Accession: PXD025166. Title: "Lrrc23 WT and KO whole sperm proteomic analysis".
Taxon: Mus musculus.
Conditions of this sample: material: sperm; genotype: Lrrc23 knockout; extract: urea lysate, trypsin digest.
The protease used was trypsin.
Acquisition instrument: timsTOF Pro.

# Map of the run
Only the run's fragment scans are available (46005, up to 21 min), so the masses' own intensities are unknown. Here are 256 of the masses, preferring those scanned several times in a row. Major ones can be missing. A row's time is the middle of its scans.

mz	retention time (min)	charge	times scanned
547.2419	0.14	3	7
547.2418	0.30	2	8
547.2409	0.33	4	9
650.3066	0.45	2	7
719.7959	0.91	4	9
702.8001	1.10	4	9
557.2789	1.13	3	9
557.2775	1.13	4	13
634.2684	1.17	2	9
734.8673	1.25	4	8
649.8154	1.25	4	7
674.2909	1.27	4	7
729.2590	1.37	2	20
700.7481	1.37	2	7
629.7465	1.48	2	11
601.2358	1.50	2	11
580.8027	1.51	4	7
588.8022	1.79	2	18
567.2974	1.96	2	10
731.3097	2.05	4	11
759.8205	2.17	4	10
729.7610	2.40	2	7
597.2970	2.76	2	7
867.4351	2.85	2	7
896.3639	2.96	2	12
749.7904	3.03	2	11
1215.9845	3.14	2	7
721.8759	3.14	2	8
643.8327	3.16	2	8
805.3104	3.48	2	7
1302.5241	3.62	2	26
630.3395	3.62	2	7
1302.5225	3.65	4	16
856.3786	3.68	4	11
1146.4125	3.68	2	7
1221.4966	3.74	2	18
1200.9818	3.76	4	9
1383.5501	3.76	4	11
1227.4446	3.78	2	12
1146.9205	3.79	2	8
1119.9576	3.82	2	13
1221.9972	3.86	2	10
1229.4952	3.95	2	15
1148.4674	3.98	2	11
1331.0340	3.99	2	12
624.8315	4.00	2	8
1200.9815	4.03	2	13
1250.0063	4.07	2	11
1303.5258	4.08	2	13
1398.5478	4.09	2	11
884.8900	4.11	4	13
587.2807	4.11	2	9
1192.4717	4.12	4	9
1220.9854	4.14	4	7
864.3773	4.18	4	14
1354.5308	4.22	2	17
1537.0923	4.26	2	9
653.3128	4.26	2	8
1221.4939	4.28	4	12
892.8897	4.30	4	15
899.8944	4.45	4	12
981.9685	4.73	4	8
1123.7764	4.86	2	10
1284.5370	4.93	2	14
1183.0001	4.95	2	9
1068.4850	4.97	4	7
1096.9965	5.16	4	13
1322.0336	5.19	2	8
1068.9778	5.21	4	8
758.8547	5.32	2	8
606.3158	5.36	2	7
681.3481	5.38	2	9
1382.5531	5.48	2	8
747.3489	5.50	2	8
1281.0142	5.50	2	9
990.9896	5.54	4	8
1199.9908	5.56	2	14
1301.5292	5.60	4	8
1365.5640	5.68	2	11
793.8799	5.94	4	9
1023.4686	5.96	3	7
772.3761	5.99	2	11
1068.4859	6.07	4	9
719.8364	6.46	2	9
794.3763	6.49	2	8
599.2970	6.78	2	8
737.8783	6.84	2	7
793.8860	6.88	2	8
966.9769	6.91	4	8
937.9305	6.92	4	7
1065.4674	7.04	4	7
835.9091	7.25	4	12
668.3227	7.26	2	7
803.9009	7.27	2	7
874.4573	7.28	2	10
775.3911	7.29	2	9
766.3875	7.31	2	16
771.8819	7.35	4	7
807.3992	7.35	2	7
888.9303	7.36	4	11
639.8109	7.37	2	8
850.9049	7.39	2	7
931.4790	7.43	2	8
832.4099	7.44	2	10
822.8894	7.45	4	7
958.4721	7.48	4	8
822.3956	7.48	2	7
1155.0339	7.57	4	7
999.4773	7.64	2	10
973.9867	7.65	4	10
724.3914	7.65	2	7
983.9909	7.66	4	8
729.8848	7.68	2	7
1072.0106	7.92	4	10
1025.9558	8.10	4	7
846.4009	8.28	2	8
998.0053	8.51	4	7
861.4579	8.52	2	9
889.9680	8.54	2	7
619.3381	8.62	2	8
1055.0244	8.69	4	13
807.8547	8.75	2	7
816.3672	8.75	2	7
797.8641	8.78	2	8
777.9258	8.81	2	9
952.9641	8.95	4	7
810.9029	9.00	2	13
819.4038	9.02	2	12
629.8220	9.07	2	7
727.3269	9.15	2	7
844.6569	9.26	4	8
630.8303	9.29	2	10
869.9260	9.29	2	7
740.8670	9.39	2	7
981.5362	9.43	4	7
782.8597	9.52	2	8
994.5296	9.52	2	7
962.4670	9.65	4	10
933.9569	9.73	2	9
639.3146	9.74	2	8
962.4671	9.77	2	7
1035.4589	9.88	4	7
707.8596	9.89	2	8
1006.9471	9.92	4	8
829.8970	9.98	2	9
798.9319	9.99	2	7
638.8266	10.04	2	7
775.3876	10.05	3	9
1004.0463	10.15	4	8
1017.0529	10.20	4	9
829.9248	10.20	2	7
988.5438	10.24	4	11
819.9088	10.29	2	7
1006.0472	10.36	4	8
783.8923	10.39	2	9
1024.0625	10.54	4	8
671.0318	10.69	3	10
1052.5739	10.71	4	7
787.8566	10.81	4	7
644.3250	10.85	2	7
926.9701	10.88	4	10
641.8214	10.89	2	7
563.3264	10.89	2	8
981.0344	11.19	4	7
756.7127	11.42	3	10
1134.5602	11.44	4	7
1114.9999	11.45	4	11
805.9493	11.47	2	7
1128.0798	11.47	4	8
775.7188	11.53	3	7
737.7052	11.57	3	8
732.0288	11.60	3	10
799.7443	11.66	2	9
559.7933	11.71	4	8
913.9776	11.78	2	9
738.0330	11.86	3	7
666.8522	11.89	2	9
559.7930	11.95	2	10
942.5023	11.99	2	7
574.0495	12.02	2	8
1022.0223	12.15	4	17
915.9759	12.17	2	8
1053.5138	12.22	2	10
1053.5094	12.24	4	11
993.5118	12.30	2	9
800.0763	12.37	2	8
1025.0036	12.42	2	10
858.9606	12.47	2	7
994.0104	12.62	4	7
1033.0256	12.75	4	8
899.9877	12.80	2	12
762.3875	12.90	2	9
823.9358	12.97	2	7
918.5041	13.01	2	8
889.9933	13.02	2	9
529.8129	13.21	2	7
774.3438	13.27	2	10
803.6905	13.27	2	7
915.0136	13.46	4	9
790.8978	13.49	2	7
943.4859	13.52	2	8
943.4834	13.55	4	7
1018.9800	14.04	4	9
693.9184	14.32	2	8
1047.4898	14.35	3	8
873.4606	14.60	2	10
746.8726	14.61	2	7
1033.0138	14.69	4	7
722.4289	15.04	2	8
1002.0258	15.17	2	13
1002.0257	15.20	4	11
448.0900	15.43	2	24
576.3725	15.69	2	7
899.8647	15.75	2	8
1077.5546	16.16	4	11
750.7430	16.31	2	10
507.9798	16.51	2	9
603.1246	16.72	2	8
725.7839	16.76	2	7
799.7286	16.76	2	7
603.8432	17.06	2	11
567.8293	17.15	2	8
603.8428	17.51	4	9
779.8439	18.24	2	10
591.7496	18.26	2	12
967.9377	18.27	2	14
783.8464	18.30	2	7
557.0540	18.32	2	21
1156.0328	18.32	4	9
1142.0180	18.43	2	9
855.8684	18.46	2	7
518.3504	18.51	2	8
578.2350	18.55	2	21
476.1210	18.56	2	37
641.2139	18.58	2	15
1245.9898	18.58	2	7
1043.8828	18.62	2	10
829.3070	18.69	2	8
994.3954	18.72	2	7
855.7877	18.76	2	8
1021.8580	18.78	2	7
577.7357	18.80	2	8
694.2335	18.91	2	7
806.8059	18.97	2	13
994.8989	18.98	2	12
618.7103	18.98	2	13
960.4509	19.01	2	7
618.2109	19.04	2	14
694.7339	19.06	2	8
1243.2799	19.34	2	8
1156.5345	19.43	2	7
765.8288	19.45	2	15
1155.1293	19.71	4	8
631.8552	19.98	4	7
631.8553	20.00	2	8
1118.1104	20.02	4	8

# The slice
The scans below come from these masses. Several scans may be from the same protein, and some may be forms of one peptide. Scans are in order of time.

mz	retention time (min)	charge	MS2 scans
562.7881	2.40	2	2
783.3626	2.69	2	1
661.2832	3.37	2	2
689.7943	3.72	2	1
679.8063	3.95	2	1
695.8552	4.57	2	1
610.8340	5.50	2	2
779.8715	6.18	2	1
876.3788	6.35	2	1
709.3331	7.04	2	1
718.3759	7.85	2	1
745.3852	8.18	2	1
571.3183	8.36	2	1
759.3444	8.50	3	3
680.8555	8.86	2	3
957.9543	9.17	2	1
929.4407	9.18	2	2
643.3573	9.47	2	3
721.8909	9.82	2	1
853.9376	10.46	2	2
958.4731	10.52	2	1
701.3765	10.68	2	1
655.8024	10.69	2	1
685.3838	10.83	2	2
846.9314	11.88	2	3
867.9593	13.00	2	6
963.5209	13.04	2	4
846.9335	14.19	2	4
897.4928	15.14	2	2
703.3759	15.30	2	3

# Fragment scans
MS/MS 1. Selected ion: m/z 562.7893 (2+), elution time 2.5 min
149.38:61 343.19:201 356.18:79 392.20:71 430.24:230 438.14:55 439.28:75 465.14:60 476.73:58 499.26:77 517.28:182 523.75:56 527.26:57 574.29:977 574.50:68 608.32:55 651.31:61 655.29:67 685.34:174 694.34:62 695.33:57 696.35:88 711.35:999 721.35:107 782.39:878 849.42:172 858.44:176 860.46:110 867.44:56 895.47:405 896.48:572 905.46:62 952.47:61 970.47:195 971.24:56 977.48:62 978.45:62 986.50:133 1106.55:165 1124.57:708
Top candidate: TQLAHGSPTGR 99%
Source protein: PDZ domain-containing protein GIPC3 (Gipc3, Q8R5M0) (or a close relative)
Fragment ions:
y7	711.35
y6	574.29
y8	782.39
p	1124.57
y9	895.47
y4	430.24
b3	343.19
y5	517.28
y7^2	356.18
y5-H2O	499.26
y7-NH3	694.34
b6	608.32

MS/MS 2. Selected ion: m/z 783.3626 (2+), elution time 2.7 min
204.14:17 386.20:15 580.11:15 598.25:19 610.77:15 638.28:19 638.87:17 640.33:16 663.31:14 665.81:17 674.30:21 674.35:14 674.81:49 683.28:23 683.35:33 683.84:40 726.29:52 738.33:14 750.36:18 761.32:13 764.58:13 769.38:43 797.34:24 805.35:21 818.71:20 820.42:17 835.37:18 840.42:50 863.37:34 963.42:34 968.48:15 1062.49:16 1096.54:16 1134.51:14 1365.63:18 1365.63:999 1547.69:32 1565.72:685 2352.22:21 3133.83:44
Top candidate: AEPGDQQAEHVQEK 90%
Source protein: HDGF like 1 (Hdgfl1, Q2VPR5)
Fragment ions:
y12	1365.63
b7	726.29
y7	840.42
y12-NH3^2	674.81
y6	769.38
b8	797.34
b6	598.25
y5	640.33
y9	1096.54
y3-H2O	386.20
y8	968.48

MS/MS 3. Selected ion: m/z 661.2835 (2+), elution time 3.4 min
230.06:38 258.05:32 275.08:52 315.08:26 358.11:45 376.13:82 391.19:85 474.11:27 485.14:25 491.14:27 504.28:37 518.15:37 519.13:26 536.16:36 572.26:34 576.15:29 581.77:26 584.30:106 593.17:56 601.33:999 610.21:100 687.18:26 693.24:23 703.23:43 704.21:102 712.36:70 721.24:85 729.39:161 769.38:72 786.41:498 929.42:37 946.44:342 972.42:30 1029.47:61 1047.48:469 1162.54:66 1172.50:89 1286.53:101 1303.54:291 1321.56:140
Top candidate: C(+57.02)NTC(+57.02)GQPITDR 99%
Source protein: Zyxin (Zyx, Q62523)
Fragment ions:
y5	601.33
y7	786.41
y9	1047.48
y8	946.44
y6	729.39
p	1321.56
y5-NH3	584.30
b6-NH3	704.21
b6	721.24
y3	391.19
b3	376.13
y7-NH3	769.38
y6-NH3	712.36
y9-H2O	1029.47
b5	593.17
b2	275.08
b3-H2O	358.11
b6-H2O	703.23
y8-NH3	929.42
b4-H2O	518.15
y4	504.28
b4	536.16
y10-H2O^2	572.26
b2-NH3	258.05
b5-NH3	576.15
b4-NH3	519.13
a6	693.24

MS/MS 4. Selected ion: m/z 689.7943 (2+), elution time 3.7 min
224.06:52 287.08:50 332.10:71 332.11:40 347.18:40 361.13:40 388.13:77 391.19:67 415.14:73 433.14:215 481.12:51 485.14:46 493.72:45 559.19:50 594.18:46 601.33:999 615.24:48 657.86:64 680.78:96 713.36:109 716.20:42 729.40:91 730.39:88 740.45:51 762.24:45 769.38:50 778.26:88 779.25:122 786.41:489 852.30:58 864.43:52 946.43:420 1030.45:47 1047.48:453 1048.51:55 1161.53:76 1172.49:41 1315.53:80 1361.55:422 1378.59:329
Relative to scan 3, the neutral mass is about 57.02 Da heavier. Recurring here: that scan's y3, y5, y6, y7, y8 and y9. Shifted by that mass: scan 3's b2 to 332.10, b3 to 433.14, b6 to 778.26.
Top candidate: (+57.02)-C(+57.02)NTC(+57.02)GQPITDR 90%
Source protein: Zyxin (Zyx, Q62523)
Fragment ions:
y5	601.33
y7	786.41
y9	1047.48
y8	946.43
p	1378.59
b3	433.14
p-H2O^2	680.78
y6	729.40
b6	778.26
y10	1161.53
b3-H2O	415.14
b2	332.10
y3	391.19
y7-NH3	769.38
y9-NH3	1030.45

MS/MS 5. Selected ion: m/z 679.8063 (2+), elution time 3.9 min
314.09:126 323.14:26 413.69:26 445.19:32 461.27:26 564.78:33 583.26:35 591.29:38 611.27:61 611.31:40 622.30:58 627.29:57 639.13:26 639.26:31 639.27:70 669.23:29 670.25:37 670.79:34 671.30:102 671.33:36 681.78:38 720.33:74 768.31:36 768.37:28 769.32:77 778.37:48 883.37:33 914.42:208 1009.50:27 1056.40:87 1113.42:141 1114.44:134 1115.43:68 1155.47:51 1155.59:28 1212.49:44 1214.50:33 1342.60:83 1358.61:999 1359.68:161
Top candidate: DDTLH(+57.02)ETEDVK 75%
Source protein: Cytochrome b-c1 complex subunit 7 (Uqcrb, Q9D855), if the peptide is right
Fragment ions:
y7	914.42
b9	1113.42
b3-H2O	314.09
p-NH3^2	671.30
y6	720.33
b5	639.27
a5	611.27
y10^2	622.30
b10	1212.49
y5	591.29
b6	768.31
p-H2O^2	670.79
y9^2	564.78
b4	445.19
y8-H2O	1009.50

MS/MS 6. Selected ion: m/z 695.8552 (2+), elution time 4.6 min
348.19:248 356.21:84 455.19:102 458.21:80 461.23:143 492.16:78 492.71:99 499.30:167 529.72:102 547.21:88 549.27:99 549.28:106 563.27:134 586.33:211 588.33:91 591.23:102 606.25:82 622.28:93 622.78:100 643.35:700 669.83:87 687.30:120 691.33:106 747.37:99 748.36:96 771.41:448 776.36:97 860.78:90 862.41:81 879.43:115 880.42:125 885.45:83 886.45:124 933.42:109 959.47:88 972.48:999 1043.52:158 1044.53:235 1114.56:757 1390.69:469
Top candidate: IYAASNQGSGVPAR 99%
Source protein: Ig kappa chain V-III region PC 2880/PC 1229 (P01654)
Fragment ions:
y10	972.48
y12	1114.56
y7	643.35
y8	771.41
b3	348.19
y6	586.33
y5	499.30
y11	1043.52
y12-NH3^2	549.27
b7	748.36
y9	885.45

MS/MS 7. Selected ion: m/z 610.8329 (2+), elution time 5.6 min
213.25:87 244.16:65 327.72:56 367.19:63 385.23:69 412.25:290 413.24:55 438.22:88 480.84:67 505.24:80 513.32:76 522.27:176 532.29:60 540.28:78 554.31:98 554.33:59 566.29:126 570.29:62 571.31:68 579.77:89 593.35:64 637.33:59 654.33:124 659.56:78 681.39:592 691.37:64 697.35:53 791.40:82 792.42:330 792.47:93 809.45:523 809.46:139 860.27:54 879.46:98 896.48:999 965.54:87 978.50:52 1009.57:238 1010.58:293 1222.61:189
Top candidate: (+57.02)-GPLSQAPTPAPK 70%
Source protein: Zyxin (Zyx, Q62523), if the peptide is right
Fragment ions:
y9	896.48
y7	681.39
y8	809.45
y8-NH3	792.42
y10 iso1	1010.58
y4	412.25
y10	1009.57
b5-H2O	522.27
y9-NH3	879.46
b8-H2O	791.40
b5	540.28
y2	244.16

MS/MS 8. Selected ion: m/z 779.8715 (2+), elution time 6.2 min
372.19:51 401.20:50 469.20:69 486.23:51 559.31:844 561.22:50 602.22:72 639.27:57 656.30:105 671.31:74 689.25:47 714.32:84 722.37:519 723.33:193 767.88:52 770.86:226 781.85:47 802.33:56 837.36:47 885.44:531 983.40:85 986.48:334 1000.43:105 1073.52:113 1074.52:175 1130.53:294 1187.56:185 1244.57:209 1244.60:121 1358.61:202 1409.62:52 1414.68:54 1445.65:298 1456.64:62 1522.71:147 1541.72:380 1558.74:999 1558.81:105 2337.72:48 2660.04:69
Top candidate: ISNGGGSTYYPDTVK 99%
Source protein: Ig heavy chain V region 5-84 (P18525)
Fragment ions:
p	1558.74
y5	559.31
y7	885.44
y6	722.37
y8	986.48
y14	1445.65
y10	1130.53
p-H2O^2	770.86
y12	1244.57
y13	1358.61
y14^2	723.33
y11	1187.56
y9	1073.52
b8-H2O	656.30
b10	1000.43
b10-NH3	983.40
y14-H2O^2	714.32
y13-NH3^2	671.31
b6-NH3	469.20
b4	372.19
b6	486.23
b9	837.36

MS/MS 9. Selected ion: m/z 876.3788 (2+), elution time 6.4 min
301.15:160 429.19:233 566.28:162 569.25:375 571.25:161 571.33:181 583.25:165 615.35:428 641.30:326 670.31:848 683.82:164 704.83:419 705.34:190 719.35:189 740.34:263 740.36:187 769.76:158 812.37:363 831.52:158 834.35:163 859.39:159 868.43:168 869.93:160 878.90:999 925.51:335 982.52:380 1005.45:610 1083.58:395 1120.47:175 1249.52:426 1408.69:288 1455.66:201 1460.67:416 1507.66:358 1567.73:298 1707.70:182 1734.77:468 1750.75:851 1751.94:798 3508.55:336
Top candidate: NSVTTEDTATYYC(+57.02)AR 90%
Source protein: Ig heavy chain V region 3-6 (Ighv3-6, P18531) (or a close relative)
Fragment ions:
y8	1005.45
y10	1249.52
y4	569.25
y9	1120.47
b3	301.15

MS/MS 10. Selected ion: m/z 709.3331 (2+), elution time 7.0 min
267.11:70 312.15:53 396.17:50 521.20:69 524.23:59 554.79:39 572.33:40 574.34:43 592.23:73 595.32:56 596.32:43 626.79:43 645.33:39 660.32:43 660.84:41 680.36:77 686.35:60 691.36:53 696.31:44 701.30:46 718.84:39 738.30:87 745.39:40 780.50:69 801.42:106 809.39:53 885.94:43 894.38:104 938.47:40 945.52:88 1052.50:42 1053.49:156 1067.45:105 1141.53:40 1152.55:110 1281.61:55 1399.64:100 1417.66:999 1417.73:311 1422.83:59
Top candidate: HEVDQELTDGFK 90%
Source protein: Torsin-1A-interacting protein 1 (Tor1aip1, Q921T2)
Fragment ions:
b9	1067.45
b6	738.30
y6	680.36
b5-NH3	592.23
b2	267.11
y7	809.39

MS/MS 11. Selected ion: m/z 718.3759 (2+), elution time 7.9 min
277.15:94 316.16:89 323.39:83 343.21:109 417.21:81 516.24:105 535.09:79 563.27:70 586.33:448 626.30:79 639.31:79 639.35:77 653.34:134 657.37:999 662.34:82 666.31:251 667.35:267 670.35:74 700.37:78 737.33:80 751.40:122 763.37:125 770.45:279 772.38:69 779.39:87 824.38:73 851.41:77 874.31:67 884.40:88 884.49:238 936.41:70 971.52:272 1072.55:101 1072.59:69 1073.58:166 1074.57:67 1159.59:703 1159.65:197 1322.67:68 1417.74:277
Top candidate: IYSTSNLASGVPAR 99%
Source protein: Immunoglobulin kappa variable 4-57-1 (Igkv4-57-1, A0A075B5M4)
Fragment ions:
y7	657.37
y12	1159.59
y6	586.33
y8	770.45
y10	971.52
b6	666.31
y9	884.49
a7	751.40
y3	343.21
b2	277.15
b7	779.39
y7-H2O	639.35
y11	1072.59
y13	1322.67

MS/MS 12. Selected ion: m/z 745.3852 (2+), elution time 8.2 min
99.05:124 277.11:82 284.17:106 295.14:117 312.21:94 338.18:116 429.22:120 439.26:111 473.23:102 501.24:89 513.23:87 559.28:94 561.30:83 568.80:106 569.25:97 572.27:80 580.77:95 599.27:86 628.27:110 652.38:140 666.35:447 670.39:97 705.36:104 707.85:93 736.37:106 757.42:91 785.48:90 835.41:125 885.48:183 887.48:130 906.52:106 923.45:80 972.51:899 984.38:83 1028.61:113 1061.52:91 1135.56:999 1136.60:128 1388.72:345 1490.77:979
Top candidate: TGPVYSQSTALTHK 99%
Source protein: Cullin-associated NEDD8-dissociated protein 1 (Cand1, Q6ZQ38)
Fragment ions:
y10	1135.56
y9	972.51
y12^2	666.35
y13	1388.72
y8	885.48
y6-H2O	652.38
y2	284.17
p-H2O^2	736.37
y6	670.39
y10-H2O^2	559.28
y7	757.42

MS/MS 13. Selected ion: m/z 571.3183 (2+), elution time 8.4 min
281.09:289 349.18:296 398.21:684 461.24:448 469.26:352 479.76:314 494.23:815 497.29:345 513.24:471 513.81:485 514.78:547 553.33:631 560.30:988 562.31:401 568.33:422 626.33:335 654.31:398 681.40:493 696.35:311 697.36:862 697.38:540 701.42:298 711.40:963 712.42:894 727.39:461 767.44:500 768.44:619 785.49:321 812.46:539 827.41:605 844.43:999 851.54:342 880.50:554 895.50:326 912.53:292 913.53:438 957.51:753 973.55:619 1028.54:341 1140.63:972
Top candidate: LALFHVEQGK 99%
Source protein: Isoaspartyl peptidase/L-asparaginase (Asrgl1, Q8C0M9)
Fragment ions:
y7	844.43
y5	560.30
y6	697.36
int HVEQ	494.23
y8	957.51
y7-NH3	827.41
y9^2	514.78
b6	681.40
int FHVE	513.24
y4	461.24
p-H2O^2	562.31
int LFHV	497.29
y9	1028.54
y6^2	349.18

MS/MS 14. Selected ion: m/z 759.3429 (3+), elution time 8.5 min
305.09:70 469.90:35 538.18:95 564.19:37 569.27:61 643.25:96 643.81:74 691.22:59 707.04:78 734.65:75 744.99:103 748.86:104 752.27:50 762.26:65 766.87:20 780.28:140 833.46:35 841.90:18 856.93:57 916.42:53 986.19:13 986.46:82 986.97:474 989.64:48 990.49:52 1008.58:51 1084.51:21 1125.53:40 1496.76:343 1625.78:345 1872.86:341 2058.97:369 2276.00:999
Top candidate: (+57.02)-C(+57.02)SVC(+57.02)SEPIMPEPGRDETVR 40%
Source protein: Zyxin (Zyx, Q62523), if the peptide is right
Fragment ions:
y18	2058.97
y14	1625.78
y13	1496.76
y16	1872.86
b6	780.28
y17^2	986.46
y11^2	643.81
b2	305.09
b6-H2O	762.26
y15^2	856.93
a6	752.27
b4	564.19

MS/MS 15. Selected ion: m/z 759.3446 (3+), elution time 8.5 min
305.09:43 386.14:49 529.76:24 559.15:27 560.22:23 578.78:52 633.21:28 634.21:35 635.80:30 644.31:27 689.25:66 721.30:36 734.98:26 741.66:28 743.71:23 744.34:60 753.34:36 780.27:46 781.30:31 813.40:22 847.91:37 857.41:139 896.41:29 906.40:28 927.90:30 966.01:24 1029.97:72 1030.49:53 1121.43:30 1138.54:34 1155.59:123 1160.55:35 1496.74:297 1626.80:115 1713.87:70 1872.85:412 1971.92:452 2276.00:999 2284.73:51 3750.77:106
Top candidate: (+57.02)-C(+57.02)SVC(+57.02)SEPIMPEPGRDETVR 40%
Source protein: Zyxin (Zyx, Q62523), if the peptide is right
Fragment ions:
p	2276.00
y17	1971.92
y16	1872.85
y13	1496.74
y10	1155.59
y18^2	1029.97
b3-H2O	386.14
b6	780.27
b2	305.09
y15-H2O^2	847.91
p-H2O^3	753.34
y10-NH3	1138.54
b9	1121.43
b5-H2O	633.21
y9^2	529.76
y14^2	813.40

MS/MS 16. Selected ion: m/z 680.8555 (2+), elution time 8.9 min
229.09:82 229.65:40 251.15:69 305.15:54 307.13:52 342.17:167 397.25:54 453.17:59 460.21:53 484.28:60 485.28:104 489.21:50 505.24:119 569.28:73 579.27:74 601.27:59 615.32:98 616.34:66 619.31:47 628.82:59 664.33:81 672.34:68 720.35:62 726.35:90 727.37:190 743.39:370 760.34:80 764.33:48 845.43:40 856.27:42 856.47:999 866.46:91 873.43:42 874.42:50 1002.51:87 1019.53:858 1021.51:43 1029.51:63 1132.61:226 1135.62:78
Top candidate: NNLYLQMSHLK 99%
Source protein: a variant or close relative of Ig heavy chain V region 345 (P18526)
Fragment ions:
y7	856.47
y8	1019.53
y6	743.39
y9	1132.61
b3	342.17
b4	505.24
y6-NH3	726.35
y8-NH3	1002.51
b2	229.09
int HL	251.15
p-NH3^2	672.34
y4	484.28
y3	397.25

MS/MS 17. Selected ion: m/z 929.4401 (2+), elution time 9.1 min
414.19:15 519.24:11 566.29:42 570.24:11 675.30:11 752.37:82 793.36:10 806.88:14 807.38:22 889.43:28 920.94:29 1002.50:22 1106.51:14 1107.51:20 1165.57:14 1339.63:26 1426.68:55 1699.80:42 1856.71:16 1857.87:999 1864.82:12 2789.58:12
Top candidate: ASSSVSSSYLHWYQQK 99%
Source protein: Immunoglobulin kappa variable 4-57-1 (Igkv4-57-1, A0A075B5M4)
Fragment ions:
p	1857.87
y5	752.37
y11	1426.68
y4	566.29
y14	1699.80
y6	889.43
y10	1339.63
y7	1002.50
y13^2 iso1	807.38
b5-H2O	414.19
b11	1106.51
y13^2	806.88
y8	1165.57
b6	519.24
b8-H2O	675.30

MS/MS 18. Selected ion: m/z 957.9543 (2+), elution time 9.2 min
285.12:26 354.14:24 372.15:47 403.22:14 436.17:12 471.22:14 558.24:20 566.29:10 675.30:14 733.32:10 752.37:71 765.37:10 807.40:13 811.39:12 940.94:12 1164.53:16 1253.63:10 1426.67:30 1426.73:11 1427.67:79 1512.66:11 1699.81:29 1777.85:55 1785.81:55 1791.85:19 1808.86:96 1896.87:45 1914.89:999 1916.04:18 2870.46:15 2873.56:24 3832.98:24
Top candidate: (+57.02)-ASSSVSSSYLHWYQQK 40%
Source protein: Immunoglobulin kappa variable 4-57-1 (Igkv4-57-1, A0A075B5M4), if the peptide is right
Fragment ions:
p	1914.89
y5	752.37
b4-H2O	372.15
y11	1426.67
y14	1699.81
b3-H2O	285.12
b6-H2O	558.24
b5-H2O	471.22
y3	403.22
b12^2	675.30
b13	1512.66
y4	566.29

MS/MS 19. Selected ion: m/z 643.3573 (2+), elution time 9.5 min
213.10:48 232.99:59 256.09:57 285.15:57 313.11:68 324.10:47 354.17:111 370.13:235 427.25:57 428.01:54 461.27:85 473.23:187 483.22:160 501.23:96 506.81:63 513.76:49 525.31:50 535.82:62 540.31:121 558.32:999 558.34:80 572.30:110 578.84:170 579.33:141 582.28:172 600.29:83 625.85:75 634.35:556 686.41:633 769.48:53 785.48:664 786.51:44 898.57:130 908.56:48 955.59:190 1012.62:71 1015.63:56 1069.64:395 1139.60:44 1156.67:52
Top candidate: ESGGGLVKPGGSLK 99%
Source protein: Ig heavy chain V region 345 (P18526)
Fragment ions:
y6	558.32
y8	785.48
y7	686.41
p-H2O^2	634.35
y12	1069.64
b5-H2O	370.13
y10	955.59
a6	473.23
b7-H2O	582.28
y13^2	578.84
b6-H2O	483.22
y9	898.57
y6-H2O	540.31
a7	572.30
b6	501.23
y5	461.27
b7	600.29
y11	1012.62
b4-H2O	313.11
y11^2	506.81
b3-H2O	256.09
int GGGL	285.15
y13	1156.67
b12^2	513.76
b13	1139.60

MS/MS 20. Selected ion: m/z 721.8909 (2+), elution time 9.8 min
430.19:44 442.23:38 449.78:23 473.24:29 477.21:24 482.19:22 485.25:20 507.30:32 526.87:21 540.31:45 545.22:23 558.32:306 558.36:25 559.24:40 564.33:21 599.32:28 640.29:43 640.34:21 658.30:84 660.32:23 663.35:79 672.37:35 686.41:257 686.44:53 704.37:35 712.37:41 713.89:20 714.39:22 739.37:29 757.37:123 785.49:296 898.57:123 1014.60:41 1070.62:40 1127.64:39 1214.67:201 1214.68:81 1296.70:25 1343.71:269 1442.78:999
Top candidate: VESGGDLVKPGGSLK 99%
Source protein: Pterin-mimicking anti-idiotope heavy chain variable region (Q920E7)
Fragment ions:
p	1442.78
y6	558.32
y8	785.49
y14	1343.71
y7	686.41
b8	757.37
y9	898.57
b7	658.30
y13	1214.68
y14-H2O^2	663.35
y6-H2O	540.31
b5	430.19
b7-H2O	640.29
y11	1070.62
y12	1127.64
y14^2	672.37
y10^2	507.30
b8-H2O	739.37
y13-NH3^2	599.32
b14	1296.70
b6	545.22
y9^2	449.78
y12^2	564.33
b14-NH3^2	640.34

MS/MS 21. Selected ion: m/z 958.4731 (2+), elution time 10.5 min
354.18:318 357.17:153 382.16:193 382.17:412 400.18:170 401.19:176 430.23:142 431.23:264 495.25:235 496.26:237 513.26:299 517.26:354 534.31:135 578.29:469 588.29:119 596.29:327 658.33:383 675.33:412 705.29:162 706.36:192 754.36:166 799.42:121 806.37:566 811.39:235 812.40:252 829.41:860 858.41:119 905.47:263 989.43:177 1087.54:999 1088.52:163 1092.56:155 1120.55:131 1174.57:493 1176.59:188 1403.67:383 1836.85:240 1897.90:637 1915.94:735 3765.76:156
Top candidate: GENVLTQSPAIMSASPGEK 65%; or (+57.02)-ENVLTQSPAIMSASPGEK 10%; or E(+57.02)NVLTQSPAIMSASPGEK 10%
Fragment ions, assuming the first:
y11	1087.54
b8	829.41
y8	806.37
y12	1174.57
b4-H2O	382.17
y7	675.33
y14	1403.67
y5	517.26
b6-H2O	596.29
b5	513.26
b5-H2O	495.25
b8-H2O	811.39
b4	400.18
b11-H2O	1092.56
y4	430.23
y16-H2O^2	799.42
y6	588.29

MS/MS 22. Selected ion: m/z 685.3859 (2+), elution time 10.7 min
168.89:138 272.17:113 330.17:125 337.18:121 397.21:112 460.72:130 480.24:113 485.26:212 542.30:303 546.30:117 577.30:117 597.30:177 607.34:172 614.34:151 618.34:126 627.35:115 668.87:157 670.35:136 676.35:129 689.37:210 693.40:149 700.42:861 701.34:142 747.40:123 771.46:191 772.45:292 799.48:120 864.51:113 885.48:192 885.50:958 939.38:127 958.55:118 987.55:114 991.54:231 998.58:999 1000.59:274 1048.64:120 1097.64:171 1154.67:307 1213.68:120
Top candidate: NTGVINAPETILK 99%
Source protein: Solute carrier family 2, facilitated glucose transporter member 3 (Slc2a3, P32037)
Fragment ions:
y9	998.58
y8	885.50
y6	700.42
y11	1154.67
b5	485.26
y7	771.46
y10	1097.64
b7	670.35

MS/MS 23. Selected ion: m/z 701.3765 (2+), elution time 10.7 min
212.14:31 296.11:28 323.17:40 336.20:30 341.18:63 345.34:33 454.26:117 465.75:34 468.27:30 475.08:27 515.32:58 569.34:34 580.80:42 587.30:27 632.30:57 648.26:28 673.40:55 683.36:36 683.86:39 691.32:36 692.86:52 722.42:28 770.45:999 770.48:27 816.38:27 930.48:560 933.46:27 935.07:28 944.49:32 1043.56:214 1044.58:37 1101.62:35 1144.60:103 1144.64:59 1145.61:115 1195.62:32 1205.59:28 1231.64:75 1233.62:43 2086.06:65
Top candidate: (+57.02)-LSTLC(+57.02)PSAVLQR 85%
Source protein: Cullin-associated NEDD8-dissociated protein 1 (Cand1, Q6ZQ38)
Fragment ions:
y7	770.45
y8	930.48
y9	1043.56
b4-H2O	454.26
y10 iso1	1145.61
y10	1144.60
y11	1231.64
b3-H2O	341.18
y4	515.32
b5	632.30
y6	673.40
p-NH3^2	692.86
y5-NH3	569.34
b7	816.38

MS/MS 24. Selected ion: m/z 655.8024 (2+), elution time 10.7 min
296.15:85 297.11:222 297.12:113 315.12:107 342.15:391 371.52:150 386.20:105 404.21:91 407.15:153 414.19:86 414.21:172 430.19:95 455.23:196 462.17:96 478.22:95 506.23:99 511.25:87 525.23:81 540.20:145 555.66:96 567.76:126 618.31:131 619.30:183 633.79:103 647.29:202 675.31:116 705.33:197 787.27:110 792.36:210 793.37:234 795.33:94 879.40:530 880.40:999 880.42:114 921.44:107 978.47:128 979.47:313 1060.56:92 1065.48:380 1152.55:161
Compared with scan 17, the neutral mass is about 547.28 Da lighter. Moved by the same mass: scan 17's y6 to 342.15 (y2 here), y7 to 455.23 (y3 here), y8 to 618.31 (y4 here), y10 to 792.36 (y6 here), y11 to 879.40 (y7 here).
Top candidate: ASSSVSSSYLHW 99%
Source protein: Immunoglobulin kappa variable 4-57-1 (Igkv4-57-1, A0A075B5M4)
Fragment ions:
y7	879.40
y2	342.15
y9	1065.48
y6	792.36
p-NH3^2	647.29
y5	705.33
y3	455.23
int YLH	414.21
y10	1152.55
y4	618.31
y8	978.47
y10-H2O^2	567.76
b4-H2O	315.12
b5-H2O	414.19

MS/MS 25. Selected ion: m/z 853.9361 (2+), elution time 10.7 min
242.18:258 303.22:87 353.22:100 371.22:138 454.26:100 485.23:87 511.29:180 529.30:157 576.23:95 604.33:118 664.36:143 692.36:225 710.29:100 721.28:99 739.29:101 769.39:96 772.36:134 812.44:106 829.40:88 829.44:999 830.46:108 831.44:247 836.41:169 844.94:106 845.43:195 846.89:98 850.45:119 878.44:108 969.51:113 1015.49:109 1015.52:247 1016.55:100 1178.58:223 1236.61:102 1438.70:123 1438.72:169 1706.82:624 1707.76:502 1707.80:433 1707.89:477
Top candidate: (+57.02)-VLTTGYWPTQSATPK 40%
Source protein: Cullin-3 (Cul3, Q9JLV5), if the peptide is right
Fragment ions:
y8	829.44
a2	242.18
y9	1015.52
b6	692.36
y10	1178.58
p-NH3^2	845.43
b5-H2O	511.29
b5	529.30
b3	371.22
b7	878.44
p-H2O^2	844.94
b3-H2O	353.22
b4-H2O	454.26
int PTQSA	485.23

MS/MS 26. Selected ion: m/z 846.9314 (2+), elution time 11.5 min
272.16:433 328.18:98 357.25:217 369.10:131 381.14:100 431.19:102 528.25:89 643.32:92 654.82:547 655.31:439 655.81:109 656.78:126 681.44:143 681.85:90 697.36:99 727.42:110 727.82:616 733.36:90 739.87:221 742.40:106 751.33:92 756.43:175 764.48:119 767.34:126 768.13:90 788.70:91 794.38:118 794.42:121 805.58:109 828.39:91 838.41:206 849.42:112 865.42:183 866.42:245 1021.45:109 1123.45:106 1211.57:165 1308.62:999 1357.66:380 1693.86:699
Top candidate: TLGLPTGSTPLGC(+57.02)YQK 85%
Source protein: Glucosamine-6-phosphate deaminase 1 (Gnpda1, O88958)
Fragment ions:
y12	1308.62
y12^2	654.82
b3	272.16
y14^2	739.87
p-NH3^2	838.41
y7	865.42
y11	1211.57
y6-NH3	751.33

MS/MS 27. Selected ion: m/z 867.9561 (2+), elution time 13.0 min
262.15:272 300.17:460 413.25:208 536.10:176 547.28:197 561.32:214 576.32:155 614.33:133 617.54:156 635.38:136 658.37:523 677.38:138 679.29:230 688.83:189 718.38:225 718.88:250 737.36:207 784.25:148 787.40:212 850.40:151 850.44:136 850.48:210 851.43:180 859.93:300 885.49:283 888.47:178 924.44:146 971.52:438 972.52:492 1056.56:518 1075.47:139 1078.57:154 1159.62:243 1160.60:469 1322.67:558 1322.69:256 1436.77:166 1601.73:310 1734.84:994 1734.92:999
Compared with scan 11, the neutral mass is about 299.16 Da heavier. Shared peaks include that scan's y10 and y13. Moved by the same mass: that scan's b2 to 576.32 (b4 here).
Top candidate: LWIYSTSNLASGVPAR 90%
Source protein: Immunoglobulin kappa variable 4-57-1 (Igkv4-57-1, A0A075B5M4)
Fragment ions:
p	1734.92
y13	1322.67
y10 iso1	972.52
b2	300.17
y10	971.52
y14^2 iso1	718.88
y14^2	718.38
b3	413.25
b7	851.43
b4	576.32

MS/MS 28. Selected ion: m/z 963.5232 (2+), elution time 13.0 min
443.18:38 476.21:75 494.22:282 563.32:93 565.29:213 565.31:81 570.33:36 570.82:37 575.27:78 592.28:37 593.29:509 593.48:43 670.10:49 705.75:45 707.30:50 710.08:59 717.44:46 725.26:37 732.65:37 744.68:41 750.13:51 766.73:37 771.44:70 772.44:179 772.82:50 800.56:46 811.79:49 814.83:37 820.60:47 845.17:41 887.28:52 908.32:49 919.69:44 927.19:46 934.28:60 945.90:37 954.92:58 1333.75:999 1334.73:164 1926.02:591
Top candidate: VSSGYVPPPVATPFVPKPS 60%
Source protein: Zyxin (Zyx, Q62523), if the peptide is right
Fragment ions:
y13	1333.75
p	1926.02
b6	593.29
b5	494.22
a6	565.29
int PPPVAT	563.32
b6-H2O	575.27
b5-H2O	476.21
y7	771.44
y11^2	570.33

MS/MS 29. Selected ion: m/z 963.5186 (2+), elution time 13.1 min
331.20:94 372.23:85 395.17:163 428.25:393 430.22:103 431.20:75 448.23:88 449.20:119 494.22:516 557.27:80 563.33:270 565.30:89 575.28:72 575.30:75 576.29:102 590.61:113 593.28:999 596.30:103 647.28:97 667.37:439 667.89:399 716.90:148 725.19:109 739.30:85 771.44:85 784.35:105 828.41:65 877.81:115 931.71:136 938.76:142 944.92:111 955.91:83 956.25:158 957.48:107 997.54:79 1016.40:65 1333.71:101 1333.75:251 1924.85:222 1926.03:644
Top candidate: VSSGYVPPPVATPFVPKPS 90%
Source protein: Zyxin (Zyx, Q62523)
Fragment ions:
b6	593.28
p	1926.03
b5	494.22
y13^2	667.37
y4	428.25
y13	1333.75
y14^2	716.90
y3	331.20
a6	565.30
y7	771.44
b6-H2O	575.28

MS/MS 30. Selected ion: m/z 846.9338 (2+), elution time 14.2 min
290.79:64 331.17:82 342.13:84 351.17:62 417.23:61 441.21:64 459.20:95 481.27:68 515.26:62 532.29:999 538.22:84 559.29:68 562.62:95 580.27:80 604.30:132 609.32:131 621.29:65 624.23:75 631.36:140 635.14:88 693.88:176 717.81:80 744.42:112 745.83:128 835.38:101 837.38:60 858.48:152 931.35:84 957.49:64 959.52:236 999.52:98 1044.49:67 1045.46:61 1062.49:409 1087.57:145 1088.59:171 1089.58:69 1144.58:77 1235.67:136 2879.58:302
Top candidate: DLTEFQTNLVPYPR 90%
Source protein: Tubulin alpha-1A chain (Tuba1a, P68369) (or a close relative)
Fragment ions:
y4	532.29
b9	1062.49
y8	959.52
y7	858.48
y9	1087.57
y5	631.36
y10-NH3^2	609.32
y6	744.42
b7	835.38
b4	459.20
b9-H2O	1044.49
y4-NH3	515.26
b9-NH3	1045.46

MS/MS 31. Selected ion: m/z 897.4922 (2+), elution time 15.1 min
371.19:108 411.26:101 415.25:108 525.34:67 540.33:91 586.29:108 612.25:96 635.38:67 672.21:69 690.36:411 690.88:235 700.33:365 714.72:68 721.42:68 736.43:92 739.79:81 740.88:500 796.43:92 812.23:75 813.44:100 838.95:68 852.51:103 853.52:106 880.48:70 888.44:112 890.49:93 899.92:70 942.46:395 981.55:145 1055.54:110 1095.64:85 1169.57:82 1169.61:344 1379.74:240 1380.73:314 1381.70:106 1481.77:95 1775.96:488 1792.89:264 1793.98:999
Top candidate: SLLTPLNLEIDPNAQR 90%
Fragment ions:
y13^2	740.88
y12^2	690.36
y8	942.46
y6	700.33
y10	1169.61
y12 iso1	1380.73
y12	1379.74
b9	981.55
y9	1055.54
b4	415.25
b8	852.51
b7-H2O	721.42

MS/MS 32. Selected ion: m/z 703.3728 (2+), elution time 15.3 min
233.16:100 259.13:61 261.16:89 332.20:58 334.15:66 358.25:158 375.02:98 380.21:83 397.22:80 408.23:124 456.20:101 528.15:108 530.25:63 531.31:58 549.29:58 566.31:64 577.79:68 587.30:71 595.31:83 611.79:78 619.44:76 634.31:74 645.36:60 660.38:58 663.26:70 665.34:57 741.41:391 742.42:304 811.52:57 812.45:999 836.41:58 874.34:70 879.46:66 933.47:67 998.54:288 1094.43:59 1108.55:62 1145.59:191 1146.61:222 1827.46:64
Top candidate: FIFWAPESAPLK 70%
Source protein: Cofilin-2 (Cfl2, P45591), if the peptide is right
Fragment ions:
y8	812.45
y7	741.41
y9	998.54
y10	1145.59
b3	408.23
a2	233.16
b2	261.16
int FW	334.15
b5	665.34

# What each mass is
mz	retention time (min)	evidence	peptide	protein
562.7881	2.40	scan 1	TQLAHGSPTGR	Gipc3 (or a close relative)
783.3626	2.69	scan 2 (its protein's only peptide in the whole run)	AEPGDQQAEHVQEK	Hdgfl1 (rests on one peptide)
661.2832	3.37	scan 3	C(+57.02)NTC(+57.02)GQPITDR	Zyx
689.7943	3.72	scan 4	(+57.02)-C(+57.02)NTC(+57.02)GQPITDR	Zyx
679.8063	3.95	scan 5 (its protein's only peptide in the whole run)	DDTLH(+57.02)ETEDVK (uncertain)	Uqcrb, if the peptide is right (rests on one peptide)
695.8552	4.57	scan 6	IYAASNQGSGVPAR	Ig kappa chain V-III region PC 2880/PC 1229 (P01654)
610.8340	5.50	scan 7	(+57.02)-GPLSQAPTPAPK (uncertain)	Zyx, if the peptide is right
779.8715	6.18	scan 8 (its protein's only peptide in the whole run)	ISNGGGSTYYPDTVK	Ig heavy chain V region 5-84 (P18525) (rests on one peptide)
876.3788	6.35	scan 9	NSVTTEDTATYYC(+57.02)AR	Ighv3-6 (or a close relative)
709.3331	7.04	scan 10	HEVDQELTDGFK	Tor1aip1
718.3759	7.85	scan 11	IYSTSNLASGVPAR	Igkv4-57-1
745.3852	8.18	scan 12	TGPVYSQSTALTHK	Cand1
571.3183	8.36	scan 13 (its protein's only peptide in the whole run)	LALFHVEQGK	Asrgl1 (rests on one peptide)
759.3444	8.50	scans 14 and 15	(+57.02)-C(+57.02)SVC(+57.02)SEPIMPEPGRDETVR (only a guess)	Zyx, if the peptide is right
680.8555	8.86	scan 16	NNLYLQMSHLK	a variant or close relative of Ig heavy chain V region 345 (P18526)
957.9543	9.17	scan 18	(+57.02)-ASSSVSSSYLHWYQQK (only a guess)	Igkv4-57-1, if the peptide is right
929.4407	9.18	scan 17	ASSSVSSSYLHWYQQK	Igkv4-57-1
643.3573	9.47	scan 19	ESGGGLVKPGGSLK	Ig heavy chain V region 345 (P18526)
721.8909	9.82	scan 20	VESGGDLVKPGGSLK	Pterin-mimicking anti-idiotope heavy chain variable region (Q920E7)
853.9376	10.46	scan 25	(+57.02)-VLTTGYWPTQSATPK (only a guess)	Cul3, if the peptide is right
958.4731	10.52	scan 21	GENVLTQSPAIMSASPGEK (uncertain)	-
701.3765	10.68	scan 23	(+57.02)-LSTLC(+57.02)PSAVLQR	Cand1
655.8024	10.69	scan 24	ASSSVSSSYLHW	Igkv4-57-1
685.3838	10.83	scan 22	NTGVINAPETILK	Slc2a3
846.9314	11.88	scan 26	TLGLPTGSTPLGC(+57.02)YQK	Gnpda1
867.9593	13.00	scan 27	LWIYSTSNLASGVPAR	Igkv4-57-1
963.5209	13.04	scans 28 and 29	VSSGYVPPPVATPFVPKPS	Zyx
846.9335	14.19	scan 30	DLTEFQTNLVPYPR	Tuba1a (or a close relative)
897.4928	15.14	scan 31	SLLTPLNLEIDPNAQR	-
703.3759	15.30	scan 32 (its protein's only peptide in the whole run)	FIFWAPESAPLK (uncertain)	Cfl2, if the peptide is right (rests on one peptide)

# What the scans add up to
- Scans 3, 4 and 29: 2 peptides of Zyxin (Zyx, Q62523). These scans cover residues 169-187 and 436-446 of its 564 residues. Scans 7, 14, 15 and 28 may belong here too.
- Scans 11, 17, 24 and 27: 4 peptides of Immunoglobulin kappa variable 4-57-1 (Igkv4-57-1, A0A075B5M4). These scans cover residues 47-62 and 69-84 of its 119 residues. Scan 18 may belong here too.
- Scans 12 and 23: 2 peptides of Cullin-associated NEDD8-dissociated protein 1 (Cand1, Q6ZQ38). These scans cover residues 780-793 and 1130-1141 of its 1230 residues.
- Scans 16 and 19: 2 peptides of Ig heavy chain V region 345 (P18526) or of its close relatives.